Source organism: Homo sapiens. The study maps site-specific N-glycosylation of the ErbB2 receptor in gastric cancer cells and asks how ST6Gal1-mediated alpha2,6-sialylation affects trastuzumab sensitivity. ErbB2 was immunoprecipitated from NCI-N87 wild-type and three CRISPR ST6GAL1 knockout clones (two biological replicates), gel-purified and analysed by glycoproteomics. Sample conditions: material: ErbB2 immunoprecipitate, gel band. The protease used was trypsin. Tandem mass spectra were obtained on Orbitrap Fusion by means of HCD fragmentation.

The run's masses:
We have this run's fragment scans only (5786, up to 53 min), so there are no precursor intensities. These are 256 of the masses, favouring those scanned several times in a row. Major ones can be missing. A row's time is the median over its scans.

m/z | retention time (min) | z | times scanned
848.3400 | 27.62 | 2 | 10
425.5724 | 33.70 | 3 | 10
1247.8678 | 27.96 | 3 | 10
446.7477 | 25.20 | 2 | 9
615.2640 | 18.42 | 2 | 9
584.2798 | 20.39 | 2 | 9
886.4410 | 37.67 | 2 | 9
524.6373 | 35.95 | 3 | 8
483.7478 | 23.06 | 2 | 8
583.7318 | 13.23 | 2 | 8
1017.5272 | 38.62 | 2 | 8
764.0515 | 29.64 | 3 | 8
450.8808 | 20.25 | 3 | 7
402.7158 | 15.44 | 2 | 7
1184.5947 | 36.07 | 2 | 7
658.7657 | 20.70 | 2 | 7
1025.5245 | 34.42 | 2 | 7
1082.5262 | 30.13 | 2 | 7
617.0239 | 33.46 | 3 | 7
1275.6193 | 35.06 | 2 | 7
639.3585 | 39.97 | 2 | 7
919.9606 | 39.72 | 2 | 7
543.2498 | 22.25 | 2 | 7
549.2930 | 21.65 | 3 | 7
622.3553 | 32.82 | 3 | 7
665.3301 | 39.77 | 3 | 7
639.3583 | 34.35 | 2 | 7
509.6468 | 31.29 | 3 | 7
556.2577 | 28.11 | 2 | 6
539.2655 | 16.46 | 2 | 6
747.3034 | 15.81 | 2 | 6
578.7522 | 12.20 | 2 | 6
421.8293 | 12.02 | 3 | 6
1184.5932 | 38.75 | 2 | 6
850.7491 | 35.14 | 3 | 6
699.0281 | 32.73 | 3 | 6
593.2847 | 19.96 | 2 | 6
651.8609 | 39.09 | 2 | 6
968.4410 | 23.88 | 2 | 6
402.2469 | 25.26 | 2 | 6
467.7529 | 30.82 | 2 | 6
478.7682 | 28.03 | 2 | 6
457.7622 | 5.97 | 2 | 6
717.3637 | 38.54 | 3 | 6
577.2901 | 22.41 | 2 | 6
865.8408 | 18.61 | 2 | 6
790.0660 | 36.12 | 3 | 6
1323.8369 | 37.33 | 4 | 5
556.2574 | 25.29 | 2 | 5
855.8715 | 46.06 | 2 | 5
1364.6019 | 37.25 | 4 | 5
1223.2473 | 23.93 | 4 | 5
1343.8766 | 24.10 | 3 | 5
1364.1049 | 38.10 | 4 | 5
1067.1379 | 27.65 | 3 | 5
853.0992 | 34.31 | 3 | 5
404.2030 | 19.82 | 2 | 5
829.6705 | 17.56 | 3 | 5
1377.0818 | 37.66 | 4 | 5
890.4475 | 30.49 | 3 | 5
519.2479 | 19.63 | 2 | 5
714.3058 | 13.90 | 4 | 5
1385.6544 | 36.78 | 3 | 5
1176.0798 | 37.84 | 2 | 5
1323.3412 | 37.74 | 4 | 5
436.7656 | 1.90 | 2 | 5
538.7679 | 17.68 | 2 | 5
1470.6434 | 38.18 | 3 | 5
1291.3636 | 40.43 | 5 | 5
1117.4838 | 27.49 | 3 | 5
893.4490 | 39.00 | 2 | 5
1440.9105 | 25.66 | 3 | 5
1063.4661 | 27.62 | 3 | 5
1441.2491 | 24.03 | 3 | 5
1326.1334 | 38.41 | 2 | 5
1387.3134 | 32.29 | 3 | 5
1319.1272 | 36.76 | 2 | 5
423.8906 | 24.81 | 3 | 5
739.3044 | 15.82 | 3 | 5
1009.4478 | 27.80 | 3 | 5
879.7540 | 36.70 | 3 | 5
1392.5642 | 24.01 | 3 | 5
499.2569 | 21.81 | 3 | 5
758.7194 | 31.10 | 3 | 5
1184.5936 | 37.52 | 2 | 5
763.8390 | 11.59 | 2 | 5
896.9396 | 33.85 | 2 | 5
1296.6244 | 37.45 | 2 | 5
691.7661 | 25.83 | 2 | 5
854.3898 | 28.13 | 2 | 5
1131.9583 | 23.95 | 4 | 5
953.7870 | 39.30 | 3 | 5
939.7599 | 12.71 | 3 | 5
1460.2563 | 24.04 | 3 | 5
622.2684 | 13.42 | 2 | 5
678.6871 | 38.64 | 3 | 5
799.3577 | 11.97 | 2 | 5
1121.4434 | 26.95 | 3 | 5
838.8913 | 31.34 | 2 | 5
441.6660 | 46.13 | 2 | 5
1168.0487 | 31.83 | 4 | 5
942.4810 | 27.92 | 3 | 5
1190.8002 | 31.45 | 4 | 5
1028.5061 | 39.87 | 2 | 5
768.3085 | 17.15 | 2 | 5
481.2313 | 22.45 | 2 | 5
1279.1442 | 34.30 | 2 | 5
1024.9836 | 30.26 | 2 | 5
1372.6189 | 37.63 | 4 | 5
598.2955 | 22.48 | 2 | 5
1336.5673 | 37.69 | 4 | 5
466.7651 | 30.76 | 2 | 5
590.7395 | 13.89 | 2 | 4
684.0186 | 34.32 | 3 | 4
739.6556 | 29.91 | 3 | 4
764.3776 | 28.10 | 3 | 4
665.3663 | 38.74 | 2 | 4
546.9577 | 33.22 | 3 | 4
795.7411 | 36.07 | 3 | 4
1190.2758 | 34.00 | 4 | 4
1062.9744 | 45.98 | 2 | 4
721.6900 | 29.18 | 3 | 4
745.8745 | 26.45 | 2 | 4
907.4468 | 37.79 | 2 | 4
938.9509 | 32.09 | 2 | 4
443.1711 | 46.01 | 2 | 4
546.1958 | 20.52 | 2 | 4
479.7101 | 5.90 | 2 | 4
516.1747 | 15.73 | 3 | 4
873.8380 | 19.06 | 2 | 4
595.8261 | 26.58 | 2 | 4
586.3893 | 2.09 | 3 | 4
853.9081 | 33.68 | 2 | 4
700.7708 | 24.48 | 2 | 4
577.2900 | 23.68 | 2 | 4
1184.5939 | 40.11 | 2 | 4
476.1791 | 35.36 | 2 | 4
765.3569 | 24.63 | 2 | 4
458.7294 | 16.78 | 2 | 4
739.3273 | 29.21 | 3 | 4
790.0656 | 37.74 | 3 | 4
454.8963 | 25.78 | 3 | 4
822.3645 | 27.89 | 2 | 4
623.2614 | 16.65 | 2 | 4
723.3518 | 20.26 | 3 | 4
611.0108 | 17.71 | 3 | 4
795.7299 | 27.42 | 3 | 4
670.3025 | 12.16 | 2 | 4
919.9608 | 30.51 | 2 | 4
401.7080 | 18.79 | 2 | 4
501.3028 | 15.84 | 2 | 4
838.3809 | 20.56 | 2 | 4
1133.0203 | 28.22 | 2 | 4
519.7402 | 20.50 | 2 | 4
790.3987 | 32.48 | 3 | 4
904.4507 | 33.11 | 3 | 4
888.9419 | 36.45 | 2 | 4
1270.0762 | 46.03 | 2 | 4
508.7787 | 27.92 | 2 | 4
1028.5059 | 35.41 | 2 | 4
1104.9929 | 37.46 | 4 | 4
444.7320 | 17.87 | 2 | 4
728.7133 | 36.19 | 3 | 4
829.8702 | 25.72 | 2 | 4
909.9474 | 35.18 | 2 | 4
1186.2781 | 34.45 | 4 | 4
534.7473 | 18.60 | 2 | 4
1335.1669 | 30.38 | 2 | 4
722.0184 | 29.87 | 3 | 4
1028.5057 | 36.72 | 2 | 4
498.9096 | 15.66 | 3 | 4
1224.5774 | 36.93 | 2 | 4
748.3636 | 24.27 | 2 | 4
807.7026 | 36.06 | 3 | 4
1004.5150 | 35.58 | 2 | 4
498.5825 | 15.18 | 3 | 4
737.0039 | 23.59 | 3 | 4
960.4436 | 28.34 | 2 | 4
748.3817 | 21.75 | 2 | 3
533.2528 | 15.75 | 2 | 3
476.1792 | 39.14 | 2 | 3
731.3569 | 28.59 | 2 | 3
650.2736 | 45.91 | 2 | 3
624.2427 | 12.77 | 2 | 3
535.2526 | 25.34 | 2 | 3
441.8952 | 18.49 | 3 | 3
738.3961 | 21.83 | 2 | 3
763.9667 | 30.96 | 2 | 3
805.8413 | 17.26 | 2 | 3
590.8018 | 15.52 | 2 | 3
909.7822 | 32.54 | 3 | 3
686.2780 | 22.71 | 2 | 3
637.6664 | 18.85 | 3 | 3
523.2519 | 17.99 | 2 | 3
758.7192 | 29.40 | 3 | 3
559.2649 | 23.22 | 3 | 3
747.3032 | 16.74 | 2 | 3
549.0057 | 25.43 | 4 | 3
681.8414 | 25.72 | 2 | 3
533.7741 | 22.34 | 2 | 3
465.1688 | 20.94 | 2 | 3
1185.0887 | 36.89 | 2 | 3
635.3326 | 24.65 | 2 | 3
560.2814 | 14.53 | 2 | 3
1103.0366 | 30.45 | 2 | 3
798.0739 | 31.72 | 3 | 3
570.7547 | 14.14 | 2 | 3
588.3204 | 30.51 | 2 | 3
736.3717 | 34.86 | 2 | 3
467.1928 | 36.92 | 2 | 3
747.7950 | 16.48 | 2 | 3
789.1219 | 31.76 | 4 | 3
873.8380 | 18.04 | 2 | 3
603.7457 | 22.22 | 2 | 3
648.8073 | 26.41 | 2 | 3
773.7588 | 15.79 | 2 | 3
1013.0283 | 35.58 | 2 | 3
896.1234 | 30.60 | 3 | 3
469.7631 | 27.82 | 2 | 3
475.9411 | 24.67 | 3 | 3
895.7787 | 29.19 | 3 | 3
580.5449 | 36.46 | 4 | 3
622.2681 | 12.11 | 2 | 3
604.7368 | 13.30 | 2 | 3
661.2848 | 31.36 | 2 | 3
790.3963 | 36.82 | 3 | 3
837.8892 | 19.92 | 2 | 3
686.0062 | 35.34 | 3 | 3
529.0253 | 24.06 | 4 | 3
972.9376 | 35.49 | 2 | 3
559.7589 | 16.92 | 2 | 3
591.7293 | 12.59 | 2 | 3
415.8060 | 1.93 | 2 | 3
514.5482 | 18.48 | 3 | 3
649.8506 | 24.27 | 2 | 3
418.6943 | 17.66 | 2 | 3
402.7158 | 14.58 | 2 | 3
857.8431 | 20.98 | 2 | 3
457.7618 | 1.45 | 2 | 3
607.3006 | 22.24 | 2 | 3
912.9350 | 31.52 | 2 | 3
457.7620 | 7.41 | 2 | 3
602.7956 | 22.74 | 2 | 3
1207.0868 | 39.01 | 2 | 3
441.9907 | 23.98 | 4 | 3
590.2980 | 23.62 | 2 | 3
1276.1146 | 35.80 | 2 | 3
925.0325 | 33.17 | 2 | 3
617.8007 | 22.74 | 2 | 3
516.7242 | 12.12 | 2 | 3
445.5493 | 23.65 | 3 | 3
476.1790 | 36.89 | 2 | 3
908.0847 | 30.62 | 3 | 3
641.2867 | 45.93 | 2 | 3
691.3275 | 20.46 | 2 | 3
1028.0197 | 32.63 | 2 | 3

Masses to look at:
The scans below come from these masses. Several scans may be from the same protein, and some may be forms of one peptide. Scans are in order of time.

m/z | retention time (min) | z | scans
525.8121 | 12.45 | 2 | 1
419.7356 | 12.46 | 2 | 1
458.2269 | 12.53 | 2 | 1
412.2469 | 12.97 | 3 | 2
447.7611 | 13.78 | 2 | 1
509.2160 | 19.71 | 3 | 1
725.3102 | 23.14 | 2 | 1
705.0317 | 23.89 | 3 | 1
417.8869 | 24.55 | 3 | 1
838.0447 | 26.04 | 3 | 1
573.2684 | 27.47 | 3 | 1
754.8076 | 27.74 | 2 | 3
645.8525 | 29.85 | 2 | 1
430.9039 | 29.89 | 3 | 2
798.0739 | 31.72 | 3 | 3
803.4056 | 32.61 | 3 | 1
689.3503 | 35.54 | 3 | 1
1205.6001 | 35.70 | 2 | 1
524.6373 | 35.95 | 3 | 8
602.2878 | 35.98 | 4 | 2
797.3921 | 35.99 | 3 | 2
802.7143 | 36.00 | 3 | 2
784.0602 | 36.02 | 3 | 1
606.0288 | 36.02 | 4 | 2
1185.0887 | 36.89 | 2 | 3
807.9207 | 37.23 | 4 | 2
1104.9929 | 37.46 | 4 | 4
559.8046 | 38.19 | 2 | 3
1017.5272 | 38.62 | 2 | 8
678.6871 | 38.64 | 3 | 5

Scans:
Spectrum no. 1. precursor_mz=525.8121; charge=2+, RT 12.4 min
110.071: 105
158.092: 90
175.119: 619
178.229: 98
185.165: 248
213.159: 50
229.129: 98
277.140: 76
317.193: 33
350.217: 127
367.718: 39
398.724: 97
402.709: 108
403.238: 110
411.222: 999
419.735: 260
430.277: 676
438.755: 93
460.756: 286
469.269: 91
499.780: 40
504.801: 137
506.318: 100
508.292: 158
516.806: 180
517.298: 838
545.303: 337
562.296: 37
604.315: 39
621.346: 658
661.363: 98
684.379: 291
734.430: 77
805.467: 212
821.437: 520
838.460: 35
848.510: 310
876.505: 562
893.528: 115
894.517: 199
Best candidate: LVHRDLAAR (confidence 0.99)
Protein: Receptor tyrosine-protein kinase erbB-2 (ERBB2, P04626) (or a close relative)
Annotated peaks:
mz,ion
110.071,imm. H
158.092,y1-NH3
175.119,y1
185.165,a2
213.159,b2
229.129,y2-NH3
317.193,y3
350.217,b3
367.718,b6(2+)
403.238,b7(2+)
411.222,y7-NH3(2+)
419.735,y7(2+)
430.277,y4
438.755,b8(2+)
460.756,y8-NH3(2+)
469.269,y8(2+)
506.318,b4
516.806,precursor-H2O(2+)
517.298,precursor-NH3(2+)
545.303,y5
604.315,b5-NH3
621.346,b5
684.379,y6-NH3
734.430,b6
805.467,b7
821.437,y7-NH3
838.460,y7
848.510,a8
876.505,b8

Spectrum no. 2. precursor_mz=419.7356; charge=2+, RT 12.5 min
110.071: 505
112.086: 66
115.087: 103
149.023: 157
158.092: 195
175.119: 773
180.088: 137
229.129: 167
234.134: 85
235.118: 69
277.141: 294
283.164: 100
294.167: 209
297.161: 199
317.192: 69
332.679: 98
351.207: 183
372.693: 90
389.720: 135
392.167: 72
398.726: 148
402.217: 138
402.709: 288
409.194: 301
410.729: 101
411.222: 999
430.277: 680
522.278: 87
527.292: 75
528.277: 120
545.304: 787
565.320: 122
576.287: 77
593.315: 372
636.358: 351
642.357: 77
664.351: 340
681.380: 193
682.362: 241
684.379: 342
Against scan 1, the neutral mass is about 212.15 Da lighter. The peaks in common include that scan's y1, y3, y4 and y5. Moved by the same mass, divided by the ion's charge: scan 1's b4 to 294.167 (b2 here), b5 to 409.194 (b3 here), b6 to 522.278 (b4 here), b7 to 593.315 (b5 here), b7(2+) to 297.161 (b5(2+) here).
Best candidate: HRDLAAR (confidence 0.99)
Protein: Receptor tyrosine-protein kinase erbB-2 (ERBB2, P04626) (or a close relative)
Annotated peaks:
mz,ion
110.071,imm. H
112.086,imm. R-NH3
158.092,y1-NH3
175.119,y1
229.129,y2-NH3
277.141,b2-NH3
294.167,b2
297.161,b5(2+)
317.192,y3
332.679,b6(2+)
351.207,y6(2+)
392.167,b3-NH3
409.194,b3
410.729,precursor-H2O(2+)
411.222,precursor-NH3(2+)
430.277,y4
522.278,b4
527.292,y5-H2O
528.277,y5-NH3
545.304,y5
565.320,a5
576.287,b5-NH3
593.315,b5
636.358,a6
664.351,b6
684.379,y6-NH3

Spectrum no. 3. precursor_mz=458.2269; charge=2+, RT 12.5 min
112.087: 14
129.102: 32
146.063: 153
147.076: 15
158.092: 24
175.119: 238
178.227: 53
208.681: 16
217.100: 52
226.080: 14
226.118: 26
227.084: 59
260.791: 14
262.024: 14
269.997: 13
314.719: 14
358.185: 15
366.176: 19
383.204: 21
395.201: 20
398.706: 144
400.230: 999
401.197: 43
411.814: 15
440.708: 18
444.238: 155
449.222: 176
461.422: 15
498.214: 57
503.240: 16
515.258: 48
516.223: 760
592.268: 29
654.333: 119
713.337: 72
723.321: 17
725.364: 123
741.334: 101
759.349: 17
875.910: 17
Best candidate: (+26)-M(ox)ARDPQR (confidence 0.90)
Protein: Receptor tyrosine-protein kinase erbB-2 (ERBB2, P04626) (or a close relative)
Annotated peaks:
mz,ion
112.087,imm. R-NH3
146.063,a1
158.092,y1-NH3
175.119,y1
217.100,a2
226.118,internal PQ
227.084,b2-H2O
383.204,y3-NH3
400.230,y3
401.197,b3
449.222,precursor-H2O(2+)
498.214,b4-H2O
515.258,y4
516.223,b4
654.333,y5-NH3
713.337,a6
723.321,b6-H2O
725.364,y6-NH3
741.334,b6

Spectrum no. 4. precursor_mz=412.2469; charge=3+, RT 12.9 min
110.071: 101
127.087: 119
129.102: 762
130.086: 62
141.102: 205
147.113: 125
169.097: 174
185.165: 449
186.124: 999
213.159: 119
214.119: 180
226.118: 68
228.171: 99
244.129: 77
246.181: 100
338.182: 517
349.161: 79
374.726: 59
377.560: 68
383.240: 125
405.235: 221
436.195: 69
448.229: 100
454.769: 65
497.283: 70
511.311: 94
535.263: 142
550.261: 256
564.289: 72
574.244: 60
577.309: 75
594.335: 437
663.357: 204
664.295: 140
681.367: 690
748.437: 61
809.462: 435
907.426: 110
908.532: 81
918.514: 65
Best candidate: NVLVKSPNHVK (confidence 0.99)
Protein: Receptor tyrosine-protein kinase erbB-2 (ERBB2, P04626) (or a close relative)
Annotated peaks:
mz,ion
110.071,imm. H
129.102,y1-H2O
130.086,y1-NH3
147.113,y1
185.165,internal VL-CO
186.124,a2
213.159,internal VL
214.119,b2
228.171,y2-H2O
246.181,y2
349.161,internal PNH
383.240,y3
405.235,y7(2+)
436.195,internal SPNH
448.229,internal PNHV
454.769,y8(2+)
497.283,y4
511.311,y9(2+)
577.309,y5-NH3
594.335,y5
663.357,y6-H2O
681.367,y6
809.462,y7
908.532,y8

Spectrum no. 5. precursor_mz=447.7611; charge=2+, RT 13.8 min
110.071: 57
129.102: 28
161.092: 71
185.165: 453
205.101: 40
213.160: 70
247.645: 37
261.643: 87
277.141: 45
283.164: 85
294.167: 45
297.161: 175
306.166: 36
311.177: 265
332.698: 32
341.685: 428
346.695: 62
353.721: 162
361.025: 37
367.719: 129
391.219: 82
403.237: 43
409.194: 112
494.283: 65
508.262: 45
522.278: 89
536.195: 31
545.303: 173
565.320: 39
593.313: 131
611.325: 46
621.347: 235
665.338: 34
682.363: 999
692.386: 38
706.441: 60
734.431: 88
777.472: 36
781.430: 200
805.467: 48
Compared with scan 1, the neutral mass is about 156.10 Da lighter. The peaks in common include that scan's b2, b5, b6, b6(2+), b7 and b7(2+). Shifted by that mass, divided by the ion's charge: scan 1's y3 to 161.092 (y2 here), y7 to 682.363 (y6 here), y7(2+) to 341.685 (y6(2+) here), y8(2+) to 391.219 (y7(2+) here).
Best candidate: LVHRDLAA (confidence 0.99)
Protein: Receptor tyrosine-protein kinase erbB-2 (ERBB2, P04626) (or a close relative)
Annotated peaks:
mz,ion
110.071,imm. H
161.092,y2
185.165,a2
213.160,b2
294.167,internal HR
311.177,b5(2+)
341.685,y6(2+)
367.719,b6(2+)
391.219,y7(2+)
403.237,b7(2+)
409.194,internal HRD
508.262,internal VHRD
522.278,internal HRDL
545.303,y5
621.347,b5
665.338,y6-NH3
682.363,y6
734.431,b6
777.472,a7
781.430,y7
805.467,b7

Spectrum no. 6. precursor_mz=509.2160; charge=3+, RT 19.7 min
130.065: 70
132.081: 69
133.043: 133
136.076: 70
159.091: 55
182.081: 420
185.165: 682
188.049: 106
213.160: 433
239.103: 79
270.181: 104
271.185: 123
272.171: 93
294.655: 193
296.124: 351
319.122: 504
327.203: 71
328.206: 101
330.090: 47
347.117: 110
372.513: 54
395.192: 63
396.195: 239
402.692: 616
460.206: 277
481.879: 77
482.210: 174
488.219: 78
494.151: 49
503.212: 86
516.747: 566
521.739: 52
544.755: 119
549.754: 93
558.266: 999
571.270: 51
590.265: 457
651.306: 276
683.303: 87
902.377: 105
Best candidate: C(cam)WM(ox)IDSEC(cam)RPR (confidence 0.99)
Protein: Receptor tyrosine-protein kinase erbB-2 (ERBB2, P04626)
Annotated peaks:
mz,ion
133.043,a1
159.091,imm. W
272.171,y2
294.655,y4(2+)
319.122,a2
347.117,b2
402.692,y6(2+)
460.206,y7(2+)
494.151,b3
503.212,precursor-H2O(3+)
516.747,y8(2+)
558.266,y9-CH4SO(2+)
571.270,y4-NH3
590.265,y9(2+)
651.306,y10-CH4SO(2+)
683.303,y10(2+)
902.377,y7-NH3

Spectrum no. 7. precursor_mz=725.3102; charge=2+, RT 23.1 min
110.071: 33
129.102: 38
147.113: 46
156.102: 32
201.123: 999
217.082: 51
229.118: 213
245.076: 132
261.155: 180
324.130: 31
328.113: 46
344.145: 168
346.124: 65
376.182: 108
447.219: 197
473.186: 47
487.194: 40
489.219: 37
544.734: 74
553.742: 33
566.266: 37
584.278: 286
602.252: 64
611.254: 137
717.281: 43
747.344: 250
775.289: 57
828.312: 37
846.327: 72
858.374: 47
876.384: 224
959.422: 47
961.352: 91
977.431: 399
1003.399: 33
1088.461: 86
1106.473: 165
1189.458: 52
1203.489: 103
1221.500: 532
Best candidate: DIDETEYHADGGK (confidence 0.99)
Protein: Receptor tyrosine-protein kinase erbB-2 (ERBB2, P04626)
Annotated peaks:
mz,ion
110.071,imm. H
129.102,y1-H2O
147.113,y1
201.123,a2
217.082,internal DE-CO
229.118,b2
245.076,internal DE
261.155,y3
324.130,internal HAD
328.113,internal DET-H2O
344.145,b3
346.124,internal DET
376.182,y4
447.219,y5
473.186,b4
487.194,internal YHAD
489.219,y9(2+)
544.734,y10-H2O(2+)
553.742,y10(2+)
566.266,y6-H2O
584.278,y6
602.252,y11-H2O(2+)
611.254,y11(2+)
747.344,y7
858.374,y8-H2O
876.384,y8
959.422,y9-H2O
977.431,y9
1003.399,b8
1088.461,y10-H2O
1106.473,y10
1189.458,b10
1203.489,y11-H2O
1221.500,y11

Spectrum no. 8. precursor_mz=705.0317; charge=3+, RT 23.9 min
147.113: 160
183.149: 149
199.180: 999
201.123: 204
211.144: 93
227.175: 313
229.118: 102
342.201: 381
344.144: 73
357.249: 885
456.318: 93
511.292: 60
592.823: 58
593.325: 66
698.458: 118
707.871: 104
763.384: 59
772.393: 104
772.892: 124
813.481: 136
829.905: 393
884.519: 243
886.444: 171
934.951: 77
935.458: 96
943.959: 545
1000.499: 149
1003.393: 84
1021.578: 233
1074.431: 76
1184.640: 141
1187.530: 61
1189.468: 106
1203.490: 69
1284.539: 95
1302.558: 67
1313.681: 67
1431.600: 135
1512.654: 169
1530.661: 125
Best candidate: LLDIDETEYHADGGKVPIK (confidence 0.99)
Protein: Receptor tyrosine-protein kinase erbB-2 (ERBB2, P04626)
Annotated peaks:
mz,ion
147.113,y1
183.149,internal PI-CO
199.180,a2
201.123,internal LD-CO
211.144,internal PI
227.175,b2
229.118,internal LD
342.201,b3
344.144,internal DID
357.249,y3
456.318,y4
511.292,y10(2+)
592.823,y11(2+)
593.325,y11(2+) 13C
698.458,y7
707.871,y13(2+)
763.384,y14-H2O(2+)
772.393,y14(2+)
772.892,y14(2+) 13C
813.481,y8
829.905,y15(2+)
884.519,y9
886.444,y16(2+)
934.951,y17-H2O(2+)
935.458,y17-H2O(2+) 13C
943.959,y17(2+)
1000.499,y18(2+)
1021.578,y10
1184.640,y11
1313.681,y12

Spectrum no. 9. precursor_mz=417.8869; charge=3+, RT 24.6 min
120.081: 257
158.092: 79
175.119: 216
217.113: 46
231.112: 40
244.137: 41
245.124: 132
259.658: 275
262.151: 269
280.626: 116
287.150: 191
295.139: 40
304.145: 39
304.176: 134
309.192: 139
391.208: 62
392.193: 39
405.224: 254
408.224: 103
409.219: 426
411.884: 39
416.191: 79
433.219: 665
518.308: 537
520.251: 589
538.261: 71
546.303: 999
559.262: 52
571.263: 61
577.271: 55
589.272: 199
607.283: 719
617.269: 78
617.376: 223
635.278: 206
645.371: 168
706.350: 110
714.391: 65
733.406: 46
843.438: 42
Best candidate: FRELVS(-h2o)EFSR (confidence 0.80); or FRELVSE(-h2o)FSR (confidence 0.05)
Protein: Receptor tyrosine-protein kinase erbB-2 (ERBB2, P04626)
Annotated peaks (best match):
mz,ion
120.081,imm. F
158.092,y1-NH3
175.119,y1
217.113,b3(2+)
244.137,y2-H2O
245.124,y2-NH3
262.151,y2
287.150,b2-NH3
295.139,y5-H2O(2+)
304.145,y5(2+)
304.176,b2
391.208,y3-H2O
392.193,y3-NH3
405.224,a3
409.219,y3
411.884,precursor-H2O(3+)
416.191,b3-NH3
433.219,b3
518.308,a4
520.251,y4-H2O
538.261,y4
546.303,b4
589.272,y5-H2O
607.283,y5
617.376,a5
645.371,b5
706.350,y6
714.391,b6
843.438,b7

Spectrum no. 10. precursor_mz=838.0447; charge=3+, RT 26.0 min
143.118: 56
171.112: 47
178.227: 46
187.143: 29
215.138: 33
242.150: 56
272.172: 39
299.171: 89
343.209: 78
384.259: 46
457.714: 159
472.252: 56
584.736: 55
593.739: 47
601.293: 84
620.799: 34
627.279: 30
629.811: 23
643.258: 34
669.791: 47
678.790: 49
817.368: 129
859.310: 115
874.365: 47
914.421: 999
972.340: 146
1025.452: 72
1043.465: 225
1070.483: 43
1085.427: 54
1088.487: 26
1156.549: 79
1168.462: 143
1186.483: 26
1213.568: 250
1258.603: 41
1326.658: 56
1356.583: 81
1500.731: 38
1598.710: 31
Best candidate: SSSTRS(ph)GGGDLTLGLEPSEEEAPR (confidence 0.25); or SS(ph)STRSGGGDLTLGLEPSEEEAPR (confidence 0.25); or SSS(ph)TRSGGGDLTLGLEPSEEEAPR (confidence 0.25); or SSST(ph)RSGGGDLTLGLEPSEEEAPR (confidence 0.10)
Protein: Receptor tyrosine-protein kinase erbB-2 (ERBB2, P04626)
Annotated peaks (best match):
mz,ion
143.118,internal LG-CO
171.112,internal LG
187.143,internal LT-CO
215.138,internal LT
272.172,y2
343.209,y3
457.714,y8(2+)
472.252,y4
584.736,b12-H2O(2+)
593.739,b12(2+)
601.293,y5
629.811,b14-H3PO4(2+)
643.258,internal PSEEEA
669.791,b14-H2O(2+)
678.790,b14(2+)
817.368,y7
874.365,b10-H3PO4
914.421,y8
972.340,b10
1025.452,y9-H2O
1043.465,y9
1085.427,b11
1088.487,b12-H3PO4
1156.549,y10
1168.462,b12-H2O
1186.483,b12
1213.568,y11
1258.603,b14-H3PO4
1326.658,y12
1356.583,b14
1500.731,b16-H3PO4
1598.710,b16

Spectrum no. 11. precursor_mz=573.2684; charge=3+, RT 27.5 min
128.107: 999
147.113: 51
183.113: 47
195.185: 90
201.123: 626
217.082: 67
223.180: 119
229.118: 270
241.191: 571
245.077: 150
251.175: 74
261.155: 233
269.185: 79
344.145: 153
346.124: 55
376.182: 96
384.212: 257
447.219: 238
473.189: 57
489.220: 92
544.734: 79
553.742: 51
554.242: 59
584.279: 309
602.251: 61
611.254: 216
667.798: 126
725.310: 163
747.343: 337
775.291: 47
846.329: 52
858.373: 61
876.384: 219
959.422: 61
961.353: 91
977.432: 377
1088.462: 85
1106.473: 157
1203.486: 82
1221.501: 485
Relative to scan 7, this peptide measures about 268.18 Da heavier. The peaks in common include scan 7's y7, y8, y9, y9(2+), y10, y10(2+), y11 and y11(2+).
Best candidate: (ac)-LLDIDETEYHADGGK (confidence 0.85); or anything else (confidence 0.15)
Protein: Receptor tyrosine-protein kinase erbB-2 (ERBB2, P04626)
Annotated peaks:
mz,ion
128.107,a1
147.113,y1
201.123,internal LD-CO
217.082,internal DE-CO
229.118,internal LD
241.191,a2
245.077,internal DE
251.175,b2-H2O
261.155,y3
269.185,b2
344.145,internal DID
346.124,internal DET
376.182,y4
384.212,b3
447.219,y5
473.189,internal DIDE
489.220,y9(2+)
544.734,y10-H2O(2+)
553.742,y10(2+)
554.242,y10(2+) 13C
584.279,y6
602.251,y11-H2O(2+)
611.254,y11(2+)
667.798,y12(2+)
725.310,y13(2+)
747.343,y7
858.373,y8-H2O
876.384,y8
959.422,y9-H2O
977.432,y9
1088.462,y10-H2O
1106.473,y10
1203.486,y11-H2O
1221.501,y11

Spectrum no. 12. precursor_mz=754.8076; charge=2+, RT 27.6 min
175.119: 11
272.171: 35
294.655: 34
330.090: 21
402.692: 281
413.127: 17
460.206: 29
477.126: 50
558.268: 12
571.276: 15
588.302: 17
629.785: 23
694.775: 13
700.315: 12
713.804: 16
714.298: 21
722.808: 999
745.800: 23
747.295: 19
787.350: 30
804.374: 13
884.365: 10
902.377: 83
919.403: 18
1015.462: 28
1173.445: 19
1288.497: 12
Compared with scan 6, this peptide measures about 17.03 Da lighter. Shared peaks include scan 6's y2, y6(2+) and y7(2+). Shifted by that mass: scan 6's b2 to 330.090, b3 to 477.126.
Best candidate: C(pyrocam)WM(ox)IDSEC(cam)RPR (confidence 0.70); or anything else (confidence 0.30)
Protein: Receptor tyrosine-protein kinase erbB-2 (ERBB2, P04626), if the peptide is right
Annotated peaks:
mz,ion
175.119,y1
272.171,y2
330.090,b2
402.692,y6(2+)
413.127,b3-CH4SO
460.206,y7(2+)
477.126,b3
571.276,y4-NH3
588.302,y4
700.315,y5-NH3
722.808,precursor-CH4SO(2+)
745.800,precursor-H2O(2+)
787.350,y6-NH3
804.374,y6
902.377,y7-NH3
919.403,y7
1015.462,y8-NH3
1173.445,b9-CH4SO

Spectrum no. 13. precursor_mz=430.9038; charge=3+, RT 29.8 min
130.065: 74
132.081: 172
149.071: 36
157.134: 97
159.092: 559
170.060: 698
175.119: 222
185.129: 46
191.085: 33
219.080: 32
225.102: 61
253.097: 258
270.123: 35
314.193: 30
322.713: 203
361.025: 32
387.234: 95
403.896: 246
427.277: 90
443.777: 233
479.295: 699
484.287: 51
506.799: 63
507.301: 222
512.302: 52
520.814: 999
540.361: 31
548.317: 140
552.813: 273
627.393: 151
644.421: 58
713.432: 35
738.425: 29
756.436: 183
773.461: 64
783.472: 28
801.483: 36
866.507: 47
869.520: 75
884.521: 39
Best candidate: WM(ox)ALESILRR (confidence 0.99)
Protein: Receptor tyrosine-protein kinase erbB-2 (ERBB2, P04626)
Annotated peaks:
mz,ion
157.134,internal AL-CO
159.092,imm. W
175.119,y1
185.129,internal AL
191.085,internal M(ox)A-CO
219.080,internal M(ox)A
270.123,b2-CH4SO
314.193,y2-NH3
322.713,y5(2+)
387.234,y6(2+)
427.277,y3-NH3
443.777,y7(2+)
479.295,y8(2+)
520.814,y9-CH4SO(2+)
540.361,y4-NH3
552.813,y9(2+)
627.393,y5-NH3
644.421,y5
756.436,y6-NH3
773.461,y6
869.520,y7-NH3

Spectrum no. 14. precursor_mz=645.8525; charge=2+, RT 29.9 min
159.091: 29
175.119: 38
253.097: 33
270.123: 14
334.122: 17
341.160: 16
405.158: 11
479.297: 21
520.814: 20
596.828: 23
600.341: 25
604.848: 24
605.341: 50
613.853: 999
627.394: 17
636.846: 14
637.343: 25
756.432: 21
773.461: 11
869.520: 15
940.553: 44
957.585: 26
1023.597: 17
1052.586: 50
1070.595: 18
Best candidate: WM(ox)ALESILRR (confidence 0.20); or W(ox)MALESILRR (confidence 0.15); or anything else (confidence 0.65)
Protein: Receptor tyrosine-protein kinase erbB-2 (ERBB2, P04626), if the peptide is right
Annotated peaks (best match):
mz,ion
159.091,imm. W
175.119,y1
270.123,b2-CH4SO
334.122,b2
341.160,b3-CH4SO
405.158,b3
479.297,y8(2+)
613.853,precursor-CH4SO(2+)
627.394,y5-NH3
636.846,precursor-H2O(2+)
637.343,precursor-NH3(2+)
756.432,y6-NH3
773.461,y6
869.520,y7-NH3
940.553,y8-NH3
957.585,y8
1052.586,b9-CH4SO

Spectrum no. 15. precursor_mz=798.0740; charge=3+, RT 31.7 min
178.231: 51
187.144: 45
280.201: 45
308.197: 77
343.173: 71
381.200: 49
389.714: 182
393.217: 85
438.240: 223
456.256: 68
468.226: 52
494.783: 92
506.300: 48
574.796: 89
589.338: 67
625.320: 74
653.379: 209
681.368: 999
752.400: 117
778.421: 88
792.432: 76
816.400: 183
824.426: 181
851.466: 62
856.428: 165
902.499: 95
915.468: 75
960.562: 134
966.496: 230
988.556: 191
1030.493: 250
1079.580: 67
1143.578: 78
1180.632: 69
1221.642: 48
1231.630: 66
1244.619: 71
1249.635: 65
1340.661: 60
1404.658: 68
Best candidate: GERLPQPPIC(cam)TIDVYM(ox)IM(ox)VK (confidence 0.99)
Protein: Receptor tyrosine-protein kinase erbB-2 (ERBB2, P04626) (or a close relative)
Annotated peaks:
mz,ion
308.197,internal PPI
343.173,b3
381.200,b7-NH3(2+)
389.714,b7(2+)
393.217,y3
438.240,b8(2+)
456.256,b4
468.226,internal PPIC(cam)
494.783,b9(2+)
506.300,y4
574.796,b10(2+)
589.338,y5-CH4SO
625.320,b11(2+)
681.368,b6
752.400,y6-CH4SO
778.421,b7
816.400,y6
824.426,y14-CH4SO(2+)
851.466,y7-CH4SO
856.428,y14(2+)
915.468,y7
960.562,a9
966.496,y8-CH4SO
988.556,b9
1030.493,y8
1079.580,y9-CH4SO
1143.578,y9
1180.632,y10-CH4SO
1221.642,a11
1231.630,b11-H2O
1244.619,y10
1249.635,b11
1340.661,y11-CH4SO
1404.658,y11

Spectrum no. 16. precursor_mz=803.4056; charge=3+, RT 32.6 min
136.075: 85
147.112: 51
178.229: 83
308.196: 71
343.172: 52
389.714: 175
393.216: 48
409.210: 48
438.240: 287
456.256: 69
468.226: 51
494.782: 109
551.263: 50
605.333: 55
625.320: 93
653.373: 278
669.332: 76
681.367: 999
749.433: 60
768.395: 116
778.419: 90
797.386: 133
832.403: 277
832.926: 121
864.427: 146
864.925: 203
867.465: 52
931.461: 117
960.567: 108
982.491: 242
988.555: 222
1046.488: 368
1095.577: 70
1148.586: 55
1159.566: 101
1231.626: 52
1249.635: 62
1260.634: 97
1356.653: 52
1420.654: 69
Compared with scan 15, this peptide measures about 15.99 Da heavier. Shared peaks include scan 15's b6, b7, b7(2+), b8(2+), b9, b9(2+), b11 and b11(2+). Shifted by that mass: scan 15's y3 to 409.210, y7 to 931.461, y8 to 1046.488, y9 to 1159.566, y11 to 1420.654.
Best candidate: GERLPQPPIC(cam)TIDVYM(ox)IM(diox)VK (confidence 0.90)
Protein: Receptor tyrosine-protein kinase erbB-2 (ERBB2, P04626) (or a close relative)
Annotated peaks:
mz,ion
136.075,imm. Y
147.112,y1
308.196,internal PPI
343.172,b3
389.714,b7(2+)
409.210,y3
438.240,b8(2+)
456.256,b4
468.226,internal PPIC(cam)
494.782,b9(2+)
605.333,y5-CH4SO
625.320,b11(2+)
653.373,a6
669.332,y5
681.367,b6
768.395,y6-CH4SO
778.419,b7
864.427,y14(2+)
864.925,y14(2+) 13C
867.465,y7-CH4SO
931.461,y7
960.567,a9
982.491,y8-CH4SO
988.555,b9
1046.488,y8
1095.577,y9-CH4SO
1148.586,b10
1159.566,y9
1231.626,b11-H2O
1249.635,b11
1356.653,y11-CH4SO
1420.654,y11

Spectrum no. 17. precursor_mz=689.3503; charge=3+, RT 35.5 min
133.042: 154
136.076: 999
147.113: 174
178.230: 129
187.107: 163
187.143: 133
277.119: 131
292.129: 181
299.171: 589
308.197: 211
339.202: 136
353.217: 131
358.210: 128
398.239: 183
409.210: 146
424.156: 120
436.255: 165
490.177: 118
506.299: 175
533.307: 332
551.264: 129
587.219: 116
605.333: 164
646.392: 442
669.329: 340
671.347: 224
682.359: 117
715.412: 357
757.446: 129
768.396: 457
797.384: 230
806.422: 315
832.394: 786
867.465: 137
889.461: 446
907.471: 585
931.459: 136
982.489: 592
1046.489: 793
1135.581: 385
Against scan 16, the neutral mass is about 342.17 Da lighter. The peaks in common include that scan's y1, y5, y7 and y8. Moved by the same mass: scan 16's b6 to 339.202 (b3 here), b7 to 436.255 (b4 here), b9 to 646.392 (b6 here), b10 to 806.422 (b7 here), b11 to 907.471 (b8 here).
Best candidate: LPQPPIC(cam)TIDVYM(diox)IM(ox)VK (confidence 0.80); or PLQPPIC(cam)TIDVYM(diox)IM(ox)VK (confidence 0.05)
Protein: Receptor tyrosine-protein kinase erbB-2 (ERBB2, P04626) (or a close relative), if the peptide is right
Annotated peaks (best match):
mz,ion
133.042,imm. C(cam)
136.076,imm. Y
147.113,y1
308.197,internal PPI
339.202,b3
424.156,internal M(diox)IM(ox)
436.255,b4
506.299,y4
533.307,b5
587.219,internal YM(diox)IM(ox)
605.333,y5-CH4SO
646.392,b6
669.329,y5
682.359,internal PPIC(cam)TI
768.396,y6-CH4SO
806.422,b7
832.394,y6
867.465,y7-CH4SO
889.461,b8-H2O
907.471,b8
931.459,y7
982.489,y8-CH4SO
1046.489,y8
1135.581,b10

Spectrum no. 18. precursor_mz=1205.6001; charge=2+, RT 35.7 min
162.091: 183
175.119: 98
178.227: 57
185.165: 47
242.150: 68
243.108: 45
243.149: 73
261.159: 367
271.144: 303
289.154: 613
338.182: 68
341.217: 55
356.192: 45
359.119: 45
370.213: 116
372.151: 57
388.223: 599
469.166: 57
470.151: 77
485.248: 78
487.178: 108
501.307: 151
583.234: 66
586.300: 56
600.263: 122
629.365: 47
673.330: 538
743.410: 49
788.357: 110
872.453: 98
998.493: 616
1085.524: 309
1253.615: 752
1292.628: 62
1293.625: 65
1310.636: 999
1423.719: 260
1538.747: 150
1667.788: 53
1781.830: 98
Best candidate: (ac)-FVVIQNEDLGPASPLDSTFYR (confidence 0.85); or anything else (confidence 0.15)
Protein: Receptor tyrosine-protein kinase erbB-2 (ERBB2, P04626)
Annotated peaks:
mz,ion
162.091,a1
175.119,y1
242.150,internal IQ
243.108,internal QN
261.159,a2
271.144,b2-H2O
289.154,b2
338.182,y2
341.217,internal VIQ
356.192,internal IQN
359.119,internal NED
370.213,b3-H2O
372.151,internal QNE
388.223,b3
485.248,y3
487.178,internal QNED
501.307,b4
586.300,y4
629.365,b5
673.330,y5
743.410,b6
788.357,y6
872.453,b7
998.493,y8
1085.524,y9
1253.615,y11
1292.628,y12-H2O
1293.625,y12-H2O 13C
1310.636,y12
1423.719,y13
1538.747,y14
1667.788,y15
1781.830,y16

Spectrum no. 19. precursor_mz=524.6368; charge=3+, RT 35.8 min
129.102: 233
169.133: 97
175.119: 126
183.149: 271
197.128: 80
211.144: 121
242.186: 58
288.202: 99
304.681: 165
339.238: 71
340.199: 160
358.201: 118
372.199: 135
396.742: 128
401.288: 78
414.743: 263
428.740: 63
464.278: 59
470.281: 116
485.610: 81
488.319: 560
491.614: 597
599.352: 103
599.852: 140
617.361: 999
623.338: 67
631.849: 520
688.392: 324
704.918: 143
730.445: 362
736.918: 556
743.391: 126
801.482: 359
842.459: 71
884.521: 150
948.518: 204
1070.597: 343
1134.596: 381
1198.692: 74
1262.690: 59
Best candidate: VPIKWM(ox)ALESILR (confidence 0.99)
Protein: Receptor tyrosine-protein kinase erbB-2 (ERBB2, P04626)
Annotated peaks:
mz,ion
169.133,a2
175.119,y1
197.128,b2
211.144,b4-NH3(2+)
242.186,internal IK
288.202,y2
339.238,internal PIK
401.288,y3
488.319,y4
491.614,y12(3+)
599.352,y5-H2O
599.852,y10-CH4SO(2+)
617.361,y5
623.338,y10-NH3(2+)
631.849,y10(2+)
688.392,y11(2+)
704.918,y12-CH4SO(2+)
730.445,y6
736.918,y12(2+)
743.391,internal PIKWM(ox)A
801.482,y7
842.459,b7
884.521,y8-CH4SO
948.518,y8
1070.597,y9-CH4SO
1134.596,y9
1198.692,y10-CH4SO
1262.690,y10

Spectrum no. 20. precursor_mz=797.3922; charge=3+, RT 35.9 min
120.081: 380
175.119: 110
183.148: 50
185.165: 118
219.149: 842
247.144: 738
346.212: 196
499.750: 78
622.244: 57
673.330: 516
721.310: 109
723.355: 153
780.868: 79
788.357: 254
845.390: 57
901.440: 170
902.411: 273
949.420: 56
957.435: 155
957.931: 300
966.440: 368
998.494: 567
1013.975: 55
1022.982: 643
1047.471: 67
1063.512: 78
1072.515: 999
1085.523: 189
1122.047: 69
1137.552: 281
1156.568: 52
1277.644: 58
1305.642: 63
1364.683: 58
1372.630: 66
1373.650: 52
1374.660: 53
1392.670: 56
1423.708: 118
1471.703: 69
Against scan 18, the neutral mass is about 20.03 Da lighter. The peaks in common include that scan's y1, y5, y6, y8, y9 and y13.
Best candidate: FVVIQNEDLGPASPLDSTFYR with a sodium ion in place of a proton (+21.982 Da) (unlocalised) (confidence 0.90)
Protein: Receptor tyrosine-protein kinase erbB-2 (ERBB2, P04626)
Annotated peaks:
mz,ion
120.081,imm. F
175.119,y1
219.149,a2
247.144,b2
346.212,b3
499.750,y8(2+)
673.330,y5
780.868,y14(2+)
788.357,y6
845.390,y15(2+)
901.440,y7
902.411,y16(2+)
957.435,y17-H2O(2+)
957.931,y17-NH3(2+)
966.440,y17(2+)
998.494,y8
1013.975,y18-H2O(2+)
1022.982,y18(2+)
1063.512,b9-NH3
1072.515,y19(2+)
1085.523,y9
1122.047,y20(2+)
1137.552,b10
1156.568,y10
1277.644,a12
1305.642,b12
1364.683,a13
1374.660,b13-H2O
1392.670,b13
1423.708,y13

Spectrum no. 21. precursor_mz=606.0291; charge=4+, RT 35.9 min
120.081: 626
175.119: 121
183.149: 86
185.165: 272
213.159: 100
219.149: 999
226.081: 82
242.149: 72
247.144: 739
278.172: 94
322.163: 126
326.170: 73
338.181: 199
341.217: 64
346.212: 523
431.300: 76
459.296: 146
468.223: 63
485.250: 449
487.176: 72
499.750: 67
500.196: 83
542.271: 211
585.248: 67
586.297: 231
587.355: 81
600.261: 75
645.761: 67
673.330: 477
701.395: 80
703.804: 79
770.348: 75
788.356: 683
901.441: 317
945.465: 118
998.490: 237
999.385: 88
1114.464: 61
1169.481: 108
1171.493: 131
Relative to scan 18, the neutral mass is about 10.90 Da heavier. Shared peaks include scan 18's y1, y2, y3, y4, y5, y6 and y8.
Best candidate: FVVIQNEDLGPASPLDSTFYR with an iron(III) ion in place of three protons (+52.911 Da) (unlocalised) (confidence 0.90)
Protein: Receptor tyrosine-protein kinase erbB-2 (ERBB2, P04626)
Annotated peaks:
mz,ion
120.081,imm. F
175.119,y1
185.165,internal VI-CO
213.159,internal VI
219.149,a2
242.149,internal IQ
247.144,b2
326.170,internal PLD
338.181,y2
341.217,internal VIQ
346.212,b3
431.300,a4
459.296,b4
468.223,y3-NH3
485.250,y3
499.750,y8(2+)
586.297,y4
587.355,b5
673.330,y5
701.395,b6
770.348,y6-H2O
788.356,y6
901.441,y7
998.490,y8

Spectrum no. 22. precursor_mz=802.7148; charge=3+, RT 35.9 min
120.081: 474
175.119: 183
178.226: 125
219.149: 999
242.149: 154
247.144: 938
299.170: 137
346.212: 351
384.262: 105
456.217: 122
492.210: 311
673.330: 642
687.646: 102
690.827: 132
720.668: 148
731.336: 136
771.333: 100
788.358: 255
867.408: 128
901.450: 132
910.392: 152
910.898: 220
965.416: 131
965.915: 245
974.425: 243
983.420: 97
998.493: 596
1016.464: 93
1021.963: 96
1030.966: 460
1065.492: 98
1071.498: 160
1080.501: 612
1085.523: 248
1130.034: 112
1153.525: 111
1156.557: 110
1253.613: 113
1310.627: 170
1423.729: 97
Relative to scan 18, the neutral mass is about 4.06 Da lighter. The peaks in common include scan 18's y1, y5, y6, y8, y9, y11, y12 and y13.
Best candidate: FVVIQNEDLGPASPLDSTFYR, carrying a calcium ion in place of two protons (+37.947 Da) at an undetermined site (confidence 0.90)
Protein: Receptor tyrosine-protein kinase erbB-2 (ERBB2, P04626)
Annotated peaks:
mz,ion
120.081,imm. F
175.119,y1
219.149,a2
242.149,internal IQ
247.144,b2
346.212,b3
673.330,y5
687.646,y18(3+)
720.668,y19(3+)
771.333,y6-NH3
788.358,y6
901.450,y7
910.392,y16(2+)
910.898,y16(2+) 13C
965.915,y17-NH3(2+)
974.425,y17(2+)
983.420,b8
998.493,y8
1021.963,y18-H2O(2+)
1030.966,y18(2+)
1071.498,y19-H2O(2+)
1080.501,y19(2+)
1085.523,y9
1130.034,y20(2+)
1153.525,b10
1156.557,y10
1253.613,y11
1310.627,y12
1423.729,y13

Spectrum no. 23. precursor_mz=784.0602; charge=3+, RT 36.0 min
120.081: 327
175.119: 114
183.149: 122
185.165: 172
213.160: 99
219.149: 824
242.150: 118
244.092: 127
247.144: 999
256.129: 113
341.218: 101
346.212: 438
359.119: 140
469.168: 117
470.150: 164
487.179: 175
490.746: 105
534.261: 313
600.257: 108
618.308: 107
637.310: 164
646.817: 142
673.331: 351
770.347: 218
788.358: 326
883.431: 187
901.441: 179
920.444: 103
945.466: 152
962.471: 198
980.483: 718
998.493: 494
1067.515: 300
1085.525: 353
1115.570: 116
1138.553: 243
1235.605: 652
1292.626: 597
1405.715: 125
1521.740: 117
Best candidate: no reliable match

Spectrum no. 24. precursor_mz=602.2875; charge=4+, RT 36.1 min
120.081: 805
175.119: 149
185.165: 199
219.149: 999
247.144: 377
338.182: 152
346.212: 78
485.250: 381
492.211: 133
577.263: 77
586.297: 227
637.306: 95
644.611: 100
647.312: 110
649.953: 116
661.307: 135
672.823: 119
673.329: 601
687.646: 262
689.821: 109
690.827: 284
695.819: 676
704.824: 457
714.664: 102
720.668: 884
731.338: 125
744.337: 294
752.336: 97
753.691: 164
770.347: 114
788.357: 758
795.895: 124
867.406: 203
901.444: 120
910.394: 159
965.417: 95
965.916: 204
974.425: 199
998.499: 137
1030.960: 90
Same neutral mass as scan 22, in a different charge state and at about the same time. A modification may sit on another residue here, which would move the fragments between the two sites. The peaks in common include scan 22's y1, y5, y6, y7, y8, y16(2+), y17(2+) and y18(2+).
Best candidate: FVVIQNEDLGPASPLDSTFYR and a calcium ion in place of two protons (+37.947 Da), position not fixed by the fragments (confidence 0.90)
Protein: Receptor tyrosine-protein kinase erbB-2 (ERBB2, P04626)
Annotated peaks:
mz,ion
120.081,imm. F
175.119,y1
219.149,a2
247.144,b2
338.182,y2
346.212,b3
485.250,y3
586.297,y4
647.312,y12-NH3(2+)
673.329,y5
770.347,y6-H2O
788.357,y6
901.444,y7
910.394,y16(2+)
965.916,y17-NH3(2+)
974.425,y17(2+)
998.499,y8
1030.960,y18(2+)

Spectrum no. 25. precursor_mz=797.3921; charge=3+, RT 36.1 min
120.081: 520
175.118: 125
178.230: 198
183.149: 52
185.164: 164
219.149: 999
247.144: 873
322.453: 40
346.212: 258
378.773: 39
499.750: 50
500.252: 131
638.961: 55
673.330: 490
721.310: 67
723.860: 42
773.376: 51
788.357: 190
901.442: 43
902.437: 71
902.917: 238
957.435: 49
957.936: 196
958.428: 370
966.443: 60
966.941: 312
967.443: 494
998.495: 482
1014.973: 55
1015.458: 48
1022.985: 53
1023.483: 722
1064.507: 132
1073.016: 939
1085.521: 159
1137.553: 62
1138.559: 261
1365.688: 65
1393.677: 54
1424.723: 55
The same precursor as scan 20 and at about the same time. A modification may sit on another residue here, which would move the fragments between the two sites. The peaks in common include scan 20's y5, y6, y7, y8, y8(2+), y9, y17(2+) and y18(2+).
Best candidate: FVVIQNEDLGPASPLDSTFYR + a sodium ion in place of a proton (+21.982 Da) (site open) (confidence 0.90)
Protein: Receptor tyrosine-protein kinase erbB-2 (ERBB2, P04626)
Annotated peaks:
mz,ion
120.081,imm. F
175.118,y1
219.149,a2
247.144,b2
346.212,b3
499.750,y8(2+)
673.330,y5
788.357,y6
901.442,y7
957.435,y17-H2O(2+)
966.443,y17(2+)
967.443,b8
998.495,y8
1022.985,y18(2+)
1085.521,y9
1137.553,b10
1138.559,y10-H2O

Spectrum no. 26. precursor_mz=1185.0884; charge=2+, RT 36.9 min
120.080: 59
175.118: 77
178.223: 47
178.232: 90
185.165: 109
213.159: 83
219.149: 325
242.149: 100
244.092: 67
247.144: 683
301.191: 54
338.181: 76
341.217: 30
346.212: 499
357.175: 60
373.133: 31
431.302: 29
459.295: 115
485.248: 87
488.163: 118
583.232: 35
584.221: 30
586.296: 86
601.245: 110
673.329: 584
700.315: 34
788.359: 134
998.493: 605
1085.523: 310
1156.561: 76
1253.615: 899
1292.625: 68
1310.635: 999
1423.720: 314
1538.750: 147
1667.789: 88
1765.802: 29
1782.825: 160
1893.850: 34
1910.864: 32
Against scan 25, the neutral mass is about 20.99 Da lighter. Shared peaks include scan 25's b2, b3, y1, y5, y6, y8 and y9.
Best candidate: FVVIQN(deam)EDLGPASPLDSTFYR (confidence 0.99)
Protein: Receptor tyrosine-protein kinase erbB-2 (ERBB2, P04626)
Annotated peaks:
mz,ion
120.080,imm. F
175.118,y1
185.165,internal VI-CO
213.159,internal VI
219.149,a2
242.149,internal IQ
244.092,internal QN(deam)
247.144,b2
338.181,y2
341.217,internal VIQ
346.212,b3
357.175,internal IQN(deam)
373.133,internal QN(deam)E
431.302,a4
459.295,b4
485.248,y3
488.163,internal QN(deam)ED
586.296,y4
673.329,y5
788.359,y6
998.493,y8
1085.523,y9
1156.561,y10
1253.615,y11
1292.625,y12-H2O
1310.635,y12
1423.720,y13
1538.750,y14
1667.789,y15
1765.802,y16-NH3
1782.825,y16
1893.850,y17-NH3
1910.864,y17

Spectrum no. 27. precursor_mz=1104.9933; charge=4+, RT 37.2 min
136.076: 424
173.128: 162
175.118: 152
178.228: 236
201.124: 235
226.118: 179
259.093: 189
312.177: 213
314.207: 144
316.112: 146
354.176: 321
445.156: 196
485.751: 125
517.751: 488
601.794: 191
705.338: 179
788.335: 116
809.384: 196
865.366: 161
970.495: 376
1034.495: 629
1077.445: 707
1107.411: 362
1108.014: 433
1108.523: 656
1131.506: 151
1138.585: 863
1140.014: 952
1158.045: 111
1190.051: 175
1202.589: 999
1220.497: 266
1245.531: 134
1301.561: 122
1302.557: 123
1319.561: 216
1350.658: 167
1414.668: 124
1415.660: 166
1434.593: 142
Best candidate: SLLEDDDM(ox)GDLVDAEEYLVPQQGFFC(cam)PDPAPGAGGM(ox)VHHR (confidence 0.90)
Protein: Receptor tyrosine-protein kinase erbB-2 (ERBB2, P04626)
Annotated peaks:
mz,ion
136.076,imm. Y
173.128,a2
175.118,y1
201.124,b2
226.118,internal PQ
259.093,internal EE
312.177,y2
314.207,b3
316.112,internal DAE
354.176,internal PQQ
445.156,internal DAEE
485.751,y10-CH4SO(2+)
517.751,y10(2+)
601.794,y12(2+)
705.338,internal PQQGFF
788.335,b7
809.384,y7
970.495,y10-CH4SO
1034.495,y10
1107.411,b10
1108.014,y21-CH4SO(2+)
1108.523,y21-CH4SO(2+) 13C
1131.506,y21-NH3(2+)
1138.585,y12-CH4SO
1140.014,y21(2+)
1202.589,y12
1220.497,b11
1301.561,b12-H2O
1302.557,b12-H2O 13C
1319.561,b12
1350.658,y14-CH4SO
1414.668,y14
1415.660,y14 13C
1434.593,b13

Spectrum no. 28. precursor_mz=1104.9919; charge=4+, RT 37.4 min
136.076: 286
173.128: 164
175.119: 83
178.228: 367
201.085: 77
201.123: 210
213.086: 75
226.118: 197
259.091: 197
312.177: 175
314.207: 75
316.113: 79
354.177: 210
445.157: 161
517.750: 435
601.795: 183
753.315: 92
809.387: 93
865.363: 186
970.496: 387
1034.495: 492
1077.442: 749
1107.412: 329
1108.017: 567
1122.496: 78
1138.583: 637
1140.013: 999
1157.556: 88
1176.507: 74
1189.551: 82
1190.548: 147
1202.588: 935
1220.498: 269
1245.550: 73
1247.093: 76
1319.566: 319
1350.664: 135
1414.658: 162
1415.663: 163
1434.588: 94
Same precursor as scan 27 and at about the same time. The peaks in common include scan 27's y2, y7, y10, y10(2+), y12, y12(2+), y14 and y21(2+).
Best candidate: SLLEDDDM(ox)GDLVDAEEYLVPQQGFFC(cam)PDPAPGAGGM(ox)VHHR (confidence 0.90)
Protein: Receptor tyrosine-protein kinase erbB-2 (ERBB2, P04626)
Annotated peaks:
mz,ion
136.076,imm. Y
173.128,a2
175.119,y1
201.085,internal AE
201.123,b2
213.086,internal PD
226.118,internal PQ
259.091,internal EE
312.177,y2
314.207,b3
316.113,internal DAE
354.177,internal PQQ
445.157,internal DAEE
517.750,y10(2+)
601.795,y12(2+)
809.387,y7
970.496,y10-CH4SO
1034.495,y10
1107.412,b10
1108.017,y21-CH4SO(2+)
1138.583,y12-CH4SO
1140.013,y21(2+)
1157.556,y22-CH4SO(2+)
1189.551,y22(2+)
1202.588,y12
1220.498,b11
1319.566,b12
1350.664,y14-CH4SO
1414.658,y14
1415.663,y14 13C
1434.588,b13

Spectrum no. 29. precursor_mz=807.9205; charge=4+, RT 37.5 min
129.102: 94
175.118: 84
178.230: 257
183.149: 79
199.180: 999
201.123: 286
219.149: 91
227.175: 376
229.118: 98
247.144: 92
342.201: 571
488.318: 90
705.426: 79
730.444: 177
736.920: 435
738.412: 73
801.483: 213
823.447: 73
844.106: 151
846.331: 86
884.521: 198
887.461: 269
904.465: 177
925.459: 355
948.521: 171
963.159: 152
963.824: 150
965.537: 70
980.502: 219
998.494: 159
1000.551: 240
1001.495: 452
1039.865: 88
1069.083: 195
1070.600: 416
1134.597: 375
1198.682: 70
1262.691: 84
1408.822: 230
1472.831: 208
Compared with scan 19, the neutral mass is about 1656.76 Da heavier. Recurring here: scan 19's y1, y4, y6, y7, y8, y9, y10 and y12(2+).
Best candidate: LLDIDETEYHADGGKVPIKWM(ox)ALESILR (confidence 0.99)
Protein: Receptor tyrosine-protein kinase erbB-2 (ERBB2, P04626)
Annotated peaks:
mz,ion
175.118,y1
199.180,a2
201.123,internal SI
227.175,b2
229.118,internal LD
342.201,b3
488.318,y4
730.444,y6
736.920,y12(2+)
801.483,y7
844.106,y22(3+)
884.521,y8-CH4SO
925.459,y24(3+)
948.521,y8
963.159,y25(3+)
1000.551,y18(2+)
1001.495,y26(3+)
1069.083,y19(2+)
1070.600,y9-CH4SO
1134.597,y9
1262.691,y10
1408.822,y12-CH4SO
1472.831,y12

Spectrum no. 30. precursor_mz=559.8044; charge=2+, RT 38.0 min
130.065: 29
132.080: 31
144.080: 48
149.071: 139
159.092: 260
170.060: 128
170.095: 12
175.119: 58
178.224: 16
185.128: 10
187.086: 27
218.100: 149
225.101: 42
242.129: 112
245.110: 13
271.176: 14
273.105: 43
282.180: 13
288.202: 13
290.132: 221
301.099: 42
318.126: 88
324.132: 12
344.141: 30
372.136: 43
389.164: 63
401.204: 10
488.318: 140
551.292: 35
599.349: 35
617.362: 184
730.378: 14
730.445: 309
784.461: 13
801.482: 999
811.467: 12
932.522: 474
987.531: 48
Compared with scan 19, this peptide measures about 453.29 Da lighter. The peaks in common include scan 19's y1, y2, y4, y5, y6 and y7. Shifted by that mass: scan 19's b7 to 389.164 (b3 here).
Best candidate: WMALESILR (confidence 0.99)
Protein: Receptor tyrosine-protein kinase erbB-2 (ERBB2, P04626)
Annotated peaks:
mz,ion
159.092,imm. W
175.119,y1
185.128,internal AL
271.176,y2-NH3
288.202,y2
290.132,a2
318.126,b2
389.164,b3
401.204,internal ALES
488.318,y4
551.292,precursor-NH3(2+)
599.349,y5-H2O
617.362,y5
730.445,y6
784.461,y7-NH3
801.482,y7
932.522,y8

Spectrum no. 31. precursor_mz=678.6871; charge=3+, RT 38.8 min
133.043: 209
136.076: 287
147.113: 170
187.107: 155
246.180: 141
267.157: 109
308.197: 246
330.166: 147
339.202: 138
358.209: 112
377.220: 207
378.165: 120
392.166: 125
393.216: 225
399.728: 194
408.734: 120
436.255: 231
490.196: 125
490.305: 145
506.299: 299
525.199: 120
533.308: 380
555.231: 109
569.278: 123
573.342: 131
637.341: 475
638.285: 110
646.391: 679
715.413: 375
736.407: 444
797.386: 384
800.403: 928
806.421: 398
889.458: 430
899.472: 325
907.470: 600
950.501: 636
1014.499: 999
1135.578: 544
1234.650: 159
Best candidate: LPQPPIC(cam)TIDVYMIM(ox)VK (confidence 0.50); or LPQPPIC(cam)TIDVYM(ox)IMVK (confidence 0.25); or PLQPPIC(cam)TIDVYMIM(ox)VK (confidence 0.25)
Protein: Receptor tyrosine-protein kinase erbB-2 (ERBB2, P04626) (or a close relative), if the peptide is right
Annotated peaks (best match):
mz,ion
133.043,imm. C(cam)
136.076,imm. Y
147.113,y1
246.180,y2
308.197,internal PPI
330.166,internal TID
339.202,b3
378.165,internal DVY
392.166,internal MIM(ox)
393.216,y3
436.255,b4
490.196,internal C(cam)TID
506.299,y4
533.308,b5
555.231,internal YMIM(ox)
569.278,internal PPIC(cam)T
573.342,y5-CH4SO
637.341,y5
646.391,b6
736.407,y6-CH4SO
800.403,y6
806.421,b7
889.458,b8-H2O
899.472,y7
907.470,b8
950.501,y8-CH4SO
1014.499,y8
1135.578,b10
1234.650,b11

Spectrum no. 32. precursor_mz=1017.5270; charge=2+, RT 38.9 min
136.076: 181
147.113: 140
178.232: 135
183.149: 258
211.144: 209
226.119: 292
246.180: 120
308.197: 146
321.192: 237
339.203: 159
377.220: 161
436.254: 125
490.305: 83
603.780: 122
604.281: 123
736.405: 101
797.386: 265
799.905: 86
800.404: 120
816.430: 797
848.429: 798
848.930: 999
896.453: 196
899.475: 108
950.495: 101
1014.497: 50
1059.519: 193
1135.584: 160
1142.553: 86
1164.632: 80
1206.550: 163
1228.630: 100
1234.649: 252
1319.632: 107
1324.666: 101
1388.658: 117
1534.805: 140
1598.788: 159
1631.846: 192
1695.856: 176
Best candidate: LPQPPIC(cam)TIDVYM(ox)IMVK (confidence 0.99)
Protein: Receptor tyrosine-protein kinase erbB-2 (ERBB2, P04626) (or a close relative)
Annotated peaks:
mz,ion
136.076,imm. Y
147.113,y1
183.149,a2
211.144,b2
226.119,internal PQ
246.180,y2
308.197,internal PPI
321.192,b3-H2O
339.203,b3
377.220,y3
436.254,b4
490.305,y4
736.405,y6-CH4SO
799.905,y13(2+)
800.404,y6
816.430,y14-CH4SO(2+)
848.429,y14(2+)
848.930,y14(2+) 13C
899.475,y7
950.495,y8-CH4SO
1014.497,y8
1135.584,b10
1164.632,y10-CH4SO
1228.630,y10
1234.649,b11
1324.666,y11-CH4SO
1388.658,y11
1534.805,y13-CH4SO
1598.788,y13
1631.846,y14-CH4SO
1695.856,y14

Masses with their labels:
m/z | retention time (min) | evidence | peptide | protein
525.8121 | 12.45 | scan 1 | LVHRDLAAR | ERBB2 (or a close relative)
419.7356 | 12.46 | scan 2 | HRDLAAR | ERBB2 (or a close relative)
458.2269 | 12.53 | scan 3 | (+26)-M(ox)ARDPQR | ERBB2 (or a close relative)
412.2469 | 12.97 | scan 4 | NVLVKSPNHVK | ERBB2 (or a close relative)
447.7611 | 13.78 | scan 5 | LVHRDLAA | ERBB2 (or a close relative)
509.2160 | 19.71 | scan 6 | C(cam)WM(ox)IDSEC(cam)RPR | ERBB2
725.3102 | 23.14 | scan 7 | DIDETEYHADGGK | ERBB2
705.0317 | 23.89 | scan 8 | LLDIDETEYHADGGKVPIK | ERBB2
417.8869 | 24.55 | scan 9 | FRELVS(-h2o)EFSR (site uncertain) | ERBB2
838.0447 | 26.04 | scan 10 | SSSTRS(ph)GGGDLTLGLEPSEEEAPR (site uncertain) | ERBB2
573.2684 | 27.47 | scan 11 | (ac)-LLDIDETEYHADGGK | ERBB2
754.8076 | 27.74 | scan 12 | C(pyrocam)WM(ox)IDSEC(cam)RPR (uncertain) | ERBB2, if the peptide is right
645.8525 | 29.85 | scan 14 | WM(ox)ALESILRR (only a guess) | ERBB2, if the peptide is right
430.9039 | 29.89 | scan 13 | WM(ox)ALESILRR | ERBB2
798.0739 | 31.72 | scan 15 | GERLPQPPIC(cam)TIDVYM(ox)IM(ox)VK | ERBB2 (or a close relative)
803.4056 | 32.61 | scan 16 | GERLPQPPIC(cam)TIDVYM(ox)IM(diox)VK | ERBB2 (or a close relative)
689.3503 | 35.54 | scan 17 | LPQPPIC(cam)TIDVYM(diox)IM(ox)VK (uncertain) | ERBB2 (or a close relative), if the peptide is right
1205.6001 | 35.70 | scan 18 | (ac)-FVVIQNEDLGPASPLDSTFYR | ERBB2
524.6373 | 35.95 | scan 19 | VPIKWM(ox)ALESILR | ERBB2
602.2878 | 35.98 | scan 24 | FVVIQNEDLGPASPLDSTFYR with a calcium ion in place of two protons (+37.947 Da); the site is not settled | ERBB2
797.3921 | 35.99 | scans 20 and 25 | FVVIQNEDLGPASPLDSTFYR + a sodium ion in place of a proton (+21.982 Da) (site open) | ERBB2
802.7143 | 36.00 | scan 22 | FVVIQNEDLGPASPLDSTFYR with a calcium ion in place of two protons (+37.947 Da) (unlocalised) | ERBB2
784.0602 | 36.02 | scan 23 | unlabelled | -
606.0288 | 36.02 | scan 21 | FVVIQNEDLGPASPLDSTFYR + an iron(III) ion in place of three protons (+52.911 Da) (site open) | ERBB2
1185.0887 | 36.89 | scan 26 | FVVIQN(deam)EDLGPASPLDSTFYR | ERBB2
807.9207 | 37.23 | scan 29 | LLDIDETEYHADGGKVPIKWM(ox)ALESILR | ERBB2
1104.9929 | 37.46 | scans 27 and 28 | SLLEDDDM(ox)GDLVDAEEYLVPQQGFFC(cam)PDPAPGAGGM(ox)VHHR | ERBB2
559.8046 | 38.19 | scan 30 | WMALESILR | ERBB2
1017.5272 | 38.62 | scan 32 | LPQPPIC(cam)TIDVYM(ox)IMVK | ERBB2 (or a close relative)
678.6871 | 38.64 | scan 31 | LPQPPIC(cam)TIDVYMIM(ox)VK (uncertain) | ERBB2 (or a close relative), if the peptide is right

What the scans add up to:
- Scans 1, 2, 3, 4, 5, 6, 7, 8, 9, 10, 11, 13, 15, 16, 18, 19, 20, 21, 22, 24, 25, 26, 27, 28, 29, 30 and 32: 19 peptides of Receptor tyrosine-protein kinase erbB-2 (ERBB2, P04626). These scans cover residues 841-860, 869-897, 938-1046 and 1049-1072 of its 1255 residues. 7 of the peptides could also come from a close relative. Scans 12, 14, 17 and 31 may belong here too.